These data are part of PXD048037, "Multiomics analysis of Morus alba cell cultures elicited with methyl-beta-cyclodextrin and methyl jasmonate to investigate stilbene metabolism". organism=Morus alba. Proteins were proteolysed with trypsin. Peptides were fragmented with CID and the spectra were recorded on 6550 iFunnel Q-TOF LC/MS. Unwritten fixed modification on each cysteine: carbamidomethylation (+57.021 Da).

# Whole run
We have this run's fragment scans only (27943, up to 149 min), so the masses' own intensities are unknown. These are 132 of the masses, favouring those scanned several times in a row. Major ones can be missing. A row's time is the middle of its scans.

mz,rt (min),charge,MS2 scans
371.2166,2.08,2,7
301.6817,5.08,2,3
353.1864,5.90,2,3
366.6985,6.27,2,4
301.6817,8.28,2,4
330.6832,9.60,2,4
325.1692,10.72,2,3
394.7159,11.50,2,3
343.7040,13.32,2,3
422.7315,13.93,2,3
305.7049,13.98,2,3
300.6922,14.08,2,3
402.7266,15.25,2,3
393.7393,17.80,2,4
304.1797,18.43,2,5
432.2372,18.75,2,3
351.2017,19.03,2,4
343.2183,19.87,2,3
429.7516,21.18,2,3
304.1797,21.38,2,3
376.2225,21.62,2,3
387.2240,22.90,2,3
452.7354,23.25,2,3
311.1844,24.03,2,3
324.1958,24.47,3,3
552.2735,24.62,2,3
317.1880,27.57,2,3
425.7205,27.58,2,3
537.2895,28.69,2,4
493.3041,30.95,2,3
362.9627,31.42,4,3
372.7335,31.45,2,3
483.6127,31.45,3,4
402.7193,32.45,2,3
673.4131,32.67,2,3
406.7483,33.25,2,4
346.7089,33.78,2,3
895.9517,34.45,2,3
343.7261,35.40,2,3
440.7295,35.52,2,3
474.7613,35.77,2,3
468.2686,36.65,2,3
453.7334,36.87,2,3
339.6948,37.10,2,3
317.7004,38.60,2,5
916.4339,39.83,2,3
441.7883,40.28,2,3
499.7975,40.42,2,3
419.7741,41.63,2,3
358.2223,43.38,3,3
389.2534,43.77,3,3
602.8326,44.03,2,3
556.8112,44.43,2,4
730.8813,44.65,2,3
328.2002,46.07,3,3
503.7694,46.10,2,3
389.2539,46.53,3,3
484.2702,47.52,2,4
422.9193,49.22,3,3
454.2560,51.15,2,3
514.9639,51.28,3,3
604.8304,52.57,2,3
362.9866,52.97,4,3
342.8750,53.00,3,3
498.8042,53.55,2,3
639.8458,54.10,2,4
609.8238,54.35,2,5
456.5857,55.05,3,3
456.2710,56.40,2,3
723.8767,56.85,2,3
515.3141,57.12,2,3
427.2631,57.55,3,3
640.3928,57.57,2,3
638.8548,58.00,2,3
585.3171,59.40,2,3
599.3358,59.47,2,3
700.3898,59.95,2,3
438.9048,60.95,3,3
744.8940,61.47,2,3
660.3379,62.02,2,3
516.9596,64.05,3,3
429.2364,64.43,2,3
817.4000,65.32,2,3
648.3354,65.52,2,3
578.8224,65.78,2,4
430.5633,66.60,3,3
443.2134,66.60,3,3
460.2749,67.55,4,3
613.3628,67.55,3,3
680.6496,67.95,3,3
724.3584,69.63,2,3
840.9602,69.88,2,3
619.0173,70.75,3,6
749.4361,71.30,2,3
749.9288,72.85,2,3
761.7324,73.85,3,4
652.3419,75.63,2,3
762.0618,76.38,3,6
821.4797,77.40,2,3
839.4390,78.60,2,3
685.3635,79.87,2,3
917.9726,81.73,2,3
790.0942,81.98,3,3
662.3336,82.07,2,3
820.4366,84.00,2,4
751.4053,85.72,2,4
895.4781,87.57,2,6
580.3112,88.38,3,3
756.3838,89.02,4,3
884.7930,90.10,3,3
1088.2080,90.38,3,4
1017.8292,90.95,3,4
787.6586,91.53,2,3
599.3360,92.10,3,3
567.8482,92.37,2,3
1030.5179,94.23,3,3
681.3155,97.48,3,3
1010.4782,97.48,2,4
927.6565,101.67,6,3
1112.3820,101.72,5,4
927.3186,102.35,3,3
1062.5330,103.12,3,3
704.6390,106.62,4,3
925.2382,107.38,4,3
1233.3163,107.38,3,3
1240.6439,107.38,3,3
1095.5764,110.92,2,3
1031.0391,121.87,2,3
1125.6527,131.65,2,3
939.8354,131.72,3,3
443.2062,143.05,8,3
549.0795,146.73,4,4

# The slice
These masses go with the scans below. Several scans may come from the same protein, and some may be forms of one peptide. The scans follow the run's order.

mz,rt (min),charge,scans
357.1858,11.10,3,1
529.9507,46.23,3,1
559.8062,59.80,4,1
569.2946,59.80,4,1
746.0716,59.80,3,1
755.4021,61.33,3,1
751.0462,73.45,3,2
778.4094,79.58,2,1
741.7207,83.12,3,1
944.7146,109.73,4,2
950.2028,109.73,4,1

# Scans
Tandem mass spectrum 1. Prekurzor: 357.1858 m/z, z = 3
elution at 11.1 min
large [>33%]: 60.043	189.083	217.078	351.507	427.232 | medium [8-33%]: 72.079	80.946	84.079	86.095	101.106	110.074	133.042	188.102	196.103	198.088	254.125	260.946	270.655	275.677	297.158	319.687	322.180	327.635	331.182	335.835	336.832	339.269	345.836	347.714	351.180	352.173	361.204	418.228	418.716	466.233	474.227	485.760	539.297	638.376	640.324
Possible peptides: no reliable match

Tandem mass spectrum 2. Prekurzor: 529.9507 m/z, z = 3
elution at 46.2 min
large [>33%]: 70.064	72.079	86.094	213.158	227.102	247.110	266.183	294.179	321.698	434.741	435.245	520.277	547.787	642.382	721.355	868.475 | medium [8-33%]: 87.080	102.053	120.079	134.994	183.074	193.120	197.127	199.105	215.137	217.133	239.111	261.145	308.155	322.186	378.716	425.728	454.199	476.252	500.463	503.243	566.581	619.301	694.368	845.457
Possible peptides:
1) EAPPVPEPEPVVAEK (fairly confident, 90%)
Source protein: Patellin-3 (L484_008304, W9RNQ0, Morus notabilis)
Matched peaks: 70.064: imm. P | 72.079: imm. V | 102.053: a1 | 183.074: b2-H2O | 294.179: PPV internal | 321.698: y6^2+ | 434.741: y8^2+ | 435.245: y8^2+ 13C | 476.252: b5-H2O | 520.277: PPVPE internal | 547.787: y10^2+ | 642.382: y6 | 694.368: y13^2+ | 868.475: y8

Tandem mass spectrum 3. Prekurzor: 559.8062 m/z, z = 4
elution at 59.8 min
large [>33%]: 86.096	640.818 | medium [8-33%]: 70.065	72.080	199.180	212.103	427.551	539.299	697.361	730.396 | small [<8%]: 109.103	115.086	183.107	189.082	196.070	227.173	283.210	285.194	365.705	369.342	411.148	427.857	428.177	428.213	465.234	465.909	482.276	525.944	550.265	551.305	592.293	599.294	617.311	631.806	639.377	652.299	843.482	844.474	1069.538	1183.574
Possible peptides:
1) LISTSEVILPNSENTVGGHLR (fairly confident, 90%)
Source protein: Stilbene synthase 4 (STS4, A0A1B2LQU7, Morus notabilis)
Matched peaks: 70.065: imm. P | 72.080: imm. V | 86.096: imm. L/I | 199.180: a2 | 212.103: PN internal | 227.173: b2 | 427.551: y12^3+ | 428.177: PNSE internal | 482.276: y4 | 539.299: y5 | 592.293: y11^2+ | 631.806: y12-H2O^2+ | 640.818: y12^2+ | 697.361: y13^2+ | 730.396: b7 | 843.482: b8 | 1069.538: y10 | 1183.574: y11

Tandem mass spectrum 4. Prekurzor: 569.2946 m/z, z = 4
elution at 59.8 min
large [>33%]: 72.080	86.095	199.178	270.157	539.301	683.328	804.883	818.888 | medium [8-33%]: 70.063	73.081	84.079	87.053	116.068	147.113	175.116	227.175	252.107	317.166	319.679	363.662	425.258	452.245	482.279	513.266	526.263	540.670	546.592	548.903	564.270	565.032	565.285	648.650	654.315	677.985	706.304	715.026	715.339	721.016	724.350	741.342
Possible peptides:
1) LISTSEVILPNSENTVGGHLR with a potassium ion in place of a proton (+37.956 Da); the site is not settled (tentative, 40%)
2) anything else (tentative, 60%)
Source protein: Stilbene synthase 4 (STS4, A0A1B2LQU7, Morus notabilis), if the peptide is right
Matched peaks: 70.063: imm. P | 72.080: imm. V | 86.095: imm. L/I | 87.053: imm. N | 175.116: y1 | 199.178: a2 | 227.175: b2 | 252.107: GGH internal | 270.157: y5^2+ | 425.258: y3 | 482.279: y4 | 539.301: y5 | 565.032: parent-NH3^4+ | 565.285: parent-NH3^4+ 13C | 654.315: y18^3+ | 683.328: y19^3+ | 721.016: y20^3+

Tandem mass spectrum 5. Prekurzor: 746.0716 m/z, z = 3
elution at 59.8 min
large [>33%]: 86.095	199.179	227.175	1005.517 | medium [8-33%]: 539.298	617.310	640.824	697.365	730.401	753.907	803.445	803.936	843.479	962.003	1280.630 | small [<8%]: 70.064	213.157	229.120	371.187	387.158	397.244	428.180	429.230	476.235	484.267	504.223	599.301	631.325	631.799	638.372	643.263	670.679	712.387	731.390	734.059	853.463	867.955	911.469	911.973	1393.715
The same neutral mass as scan 3, at another charge and at about the same time. Shared peaks include scan 3's b2, b7, b8, y5, y12^2+ and y13^2+.
Possible peptides:
1) LISTSEVILPNSENTVGGHLR (confident, 99%)
Source protein: Stilbene synthase 4 (STS4, A0A1B2LQU7, Morus notabilis)
Matched peaks: 70.064: imm. P | 86.095: imm. L/I | 199.179: a2 | 213.157: VI internal | 227.175: b2 | 397.244: b4-H2O | 428.180: PNSE internal | 429.230: SEVI internal | 539.298: y5 | 631.325: b6 | 638.372: y6 | 640.824: y12^2+ | 643.263: PNSENT internal | 670.679: y19^3+ | 697.365: y13^2+ | 712.387: b7-H2O | 730.401: b7 | 753.907: y14^2+ | 803.445: y15^2+ | 843.479: b8 | 853.463: y8 | 867.955: y16^2+ | 911.469: y17^2+ | 911.973: y17^2+ 13C | 962.003: y18^2+ | 1005.517: y19^2+ | 1280.630: y12 | 1393.715: y13

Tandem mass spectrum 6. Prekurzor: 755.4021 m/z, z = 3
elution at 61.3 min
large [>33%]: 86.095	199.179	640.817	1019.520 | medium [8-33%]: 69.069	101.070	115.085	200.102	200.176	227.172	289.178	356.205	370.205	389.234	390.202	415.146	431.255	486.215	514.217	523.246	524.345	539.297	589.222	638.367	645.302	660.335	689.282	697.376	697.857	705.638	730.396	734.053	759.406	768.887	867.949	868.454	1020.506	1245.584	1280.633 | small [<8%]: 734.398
Possible peptides:
1) LIS[+27.9949]TSEVILPNSENTVGGHLR (doubtful, 15%)
2) LISTS[+27.9949]EVILPNSENTVGGHLR (doubtful, 15%)
3) LIST[+27.9949]SEVILPNSENTVGGHLR (doubtful, 10%)
4) anything else (tentative, 60%)
Source protein: Stilbene synthase 4 (STS4, A0A1B2LQU7, Morus notabilis), if the peptide is right
Matched peaks, assuming the first: 86.095: imm. L/I | 199.179: a2 | 227.172: b2 | 370.205: y7^2+ | 539.297: y5 | 638.367: y6 | 640.817: y12^2+ | 697.376: y13^2+ | 867.949: y16^2+ | 868.454: y16^2+ 13C | 1019.520: y19^2+ | 1280.633: y12

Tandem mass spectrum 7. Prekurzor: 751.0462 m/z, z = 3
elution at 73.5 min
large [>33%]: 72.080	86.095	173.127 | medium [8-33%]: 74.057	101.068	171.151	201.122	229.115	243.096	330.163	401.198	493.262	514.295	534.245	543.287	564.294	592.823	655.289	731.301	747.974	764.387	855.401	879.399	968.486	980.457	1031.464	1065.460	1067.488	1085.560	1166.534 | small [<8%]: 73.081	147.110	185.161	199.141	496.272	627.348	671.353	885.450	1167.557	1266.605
Possible peptides:
1) TVEAIEETVVVSIDEAATSSAK selected as M+2 (fairly confident, 90%)
Source protein: Patellin-3 (L484_008304, W9RNQ0, Morus notabilis)
Matched peaks: 72.080: imm. V | 86.095: imm. L/I | 147.110: y1 | 173.127: a2 | 199.141: VV internal | 201.122: b2 | 229.115: VE internal | 330.163: b3 | 401.198: b4 | 493.262: y5 | 496.272: b5-H2O | 514.295: b5 | 564.294: y6 | 764.387: y8 | 855.401: b8-H2O | 879.399: y9

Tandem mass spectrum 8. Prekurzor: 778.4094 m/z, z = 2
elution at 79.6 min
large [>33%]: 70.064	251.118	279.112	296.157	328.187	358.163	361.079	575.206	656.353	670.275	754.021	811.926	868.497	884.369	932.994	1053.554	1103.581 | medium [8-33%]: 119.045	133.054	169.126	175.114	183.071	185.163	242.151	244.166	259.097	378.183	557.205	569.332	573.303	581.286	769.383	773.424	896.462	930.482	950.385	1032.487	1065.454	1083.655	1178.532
Possible peptides:
1) [+27.9949]-DCGLTIVLSPEVPK (tentative, 40%)
2) anything else (tentative, 60%)
Source protein: Stilbene synthase 4 (STS4, A0A1B2LQU7, Morus notabilis), if the peptide is right
Matched peaks: 70.064: imm. P | 244.166: y2 | 361.079: b3 | 557.205: b5-H2O | 569.332: y5 | 575.206: b5 | 656.353: y6 | 670.275: b6-H2O | 769.383: parent-H2O^2+ | 868.497: y8

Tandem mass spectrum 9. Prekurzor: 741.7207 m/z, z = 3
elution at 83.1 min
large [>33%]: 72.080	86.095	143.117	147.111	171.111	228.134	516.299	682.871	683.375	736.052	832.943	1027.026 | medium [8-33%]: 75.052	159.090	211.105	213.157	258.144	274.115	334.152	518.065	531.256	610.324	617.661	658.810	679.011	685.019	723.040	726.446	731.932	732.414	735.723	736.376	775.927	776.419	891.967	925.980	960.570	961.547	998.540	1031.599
Possible peptides:
1) GISDWNSVFWAPHPGGAAIIK (confident, 99%)
Source protein: Stilbene synthase 4 (STS4, A0A1B2LQU7, Morus notabilis)
Matched peaks: 72.080: imm. V | 86.095: imm. L/I | 143.117: a2 | 147.111: y1 | 159.090: imm. W | 171.111: b2 | 258.144: b3 | 334.152: FW internal | 516.299: y11^2+ | 682.871: y13^2+ | 683.375: y13^2+ 13C | 726.446: y8 | 732.414: y14^2+ | 735.723: parent-H2O^3+ | 736.052: parent-NH3^3+ | 775.927: y15^2+ | 832.943: y16^2+ | 925.980: y17^2+ | 960.570: y10 | 1027.026: y19^2+ | 1031.599: y11

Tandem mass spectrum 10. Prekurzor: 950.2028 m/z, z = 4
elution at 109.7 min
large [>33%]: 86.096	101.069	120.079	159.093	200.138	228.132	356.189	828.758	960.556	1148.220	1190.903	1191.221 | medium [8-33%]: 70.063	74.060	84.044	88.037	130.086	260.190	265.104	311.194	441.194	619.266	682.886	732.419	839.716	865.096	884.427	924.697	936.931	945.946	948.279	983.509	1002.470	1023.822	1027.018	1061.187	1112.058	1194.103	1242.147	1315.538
Possible peptides:
1) NIQTCLEEAFSPYGISDWNSVFWAPHPGGAAIIK with a sodium ion in place of a proton (+21.982 Da); the site is not settled (tentative, 40%)
2) anything else (tentative, 60%)
Source protein: Stilbene synthase 4 (STS4, A0A1B2LQU7, Morus notabilis), if the peptide is right
Matched peaks: 70.063: imm. P | 74.060: y1^2+ | 84.044: imm. E-H2O | 86.096: imm. L/I | 120.079: imm. F | 130.086: y1-NH3 | 159.093: imm. W | 200.138: a2 | 228.132: b2 | 356.189: b3 | 682.886: y13^2+ | 732.419: y14^2+ | 945.946: parent-NH3^4+ | 960.556: y10 | 983.509: y18^2+ | 1027.018: y19^2+ | 1061.187: y29^3+ | 1112.058: y21^2+ | 1148.220: y31^3+ | 1190.903: y32^3+ | 1242.147: y23^2+ | 1315.538: b11

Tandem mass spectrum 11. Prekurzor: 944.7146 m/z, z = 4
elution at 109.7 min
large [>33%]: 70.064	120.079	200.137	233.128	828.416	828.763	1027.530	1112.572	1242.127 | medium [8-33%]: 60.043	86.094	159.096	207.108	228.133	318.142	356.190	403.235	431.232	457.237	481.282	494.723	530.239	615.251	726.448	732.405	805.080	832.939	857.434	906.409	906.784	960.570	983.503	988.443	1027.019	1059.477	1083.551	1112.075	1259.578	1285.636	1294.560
Compared with scan 9, this peptide measures about 1552.69 Da heavier. The peaks in common include scan 9's y8, y10, y14^2+, y16^2+ and y19^2+.
Possible peptides:
1) NIQTCLEEAFSPYGISDWNSVFWAPHPGGAAIIK (fairly confident, 90%)
Source protein: Stilbene synthase 4 (STS4, A0A1B2LQU7, Morus notabilis)
Matched peaks: 70.064: imm. P | 86.094: imm. L/I | 120.079: imm. F | 200.137: a2 | 228.133: b2 | 318.142: PYG internal | 356.190: b3 | 457.237: b4 | 726.448: y8 | 732.405: y14^2+ | 828.416: y23^3+ | 832.939: y16^2+ | 857.434: y24^3+ | 960.570: y10 | 983.503: y18^2+ | 988.443: b8 | 1027.019: y19^2+ | 1059.477: b9 | 1083.551: y20^2+ | 1112.075: y21^2+ | 1112.572: y21^2+ 13C | 1242.127: y23^2+ | 1285.636: y24^2+

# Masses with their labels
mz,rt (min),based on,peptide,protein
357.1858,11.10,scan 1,not assigned,-
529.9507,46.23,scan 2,EAPPVPEPEPVVAEK,Patellin-3 (W9RNQ0)
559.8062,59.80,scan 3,LISTSEVILPNSENTVGGHLR,STS4
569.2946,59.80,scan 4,"LISTSEVILPNSENTVGGHLR, carrying a potassium ion in place of a proton (+37.956 Da) at an undetermined site (only a guess)","STS4, if the peptide is right"
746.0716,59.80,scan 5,LISTSEVILPNSENTVGGHLR,STS4
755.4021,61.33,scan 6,LIS[+27.9949]TSEVILPNSENTVGGHLR (only a guess),"STS4, if the peptide is right"
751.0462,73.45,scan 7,TVEAIEETVVVSIDEAATSSAK selected as M+2,Patellin-3 (W9RNQ0)
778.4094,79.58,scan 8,[+27.9949]-DCGLTIVLSPEVPK (only a guess),"STS4, if the peptide is right"
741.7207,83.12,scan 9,GISDWNSVFWAPHPGGAAIIK,STS4
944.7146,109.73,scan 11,NIQTCLEEAFSPYGISDWNSVFWAPHPGGAAIIK,STS4
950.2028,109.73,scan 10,NIQTCLEEAFSPYGISDWNSVFWAPHPGGAAIIK + a sodium ion in place of a proton (+21.982 Da) (site open) (only a guess),"STS4, if the peptide is right"

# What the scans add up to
- Scans 2 and 7: 2 peptides of Patellin-3 (L484_008304, W9RNQ0, Morus notabilis). These scans cover residues 40-54 and 238-259 of its 635 residues.
- Scans 3, 5, 9 and 11: 3 peptides of Stilbene synthase 4 (STS4, A0A1B2LQU7, Morus notabilis). These scans cover residues 247-267 and 286-319 of its 399 residues. Scans 4, 6, 8 and 10 may belong here too.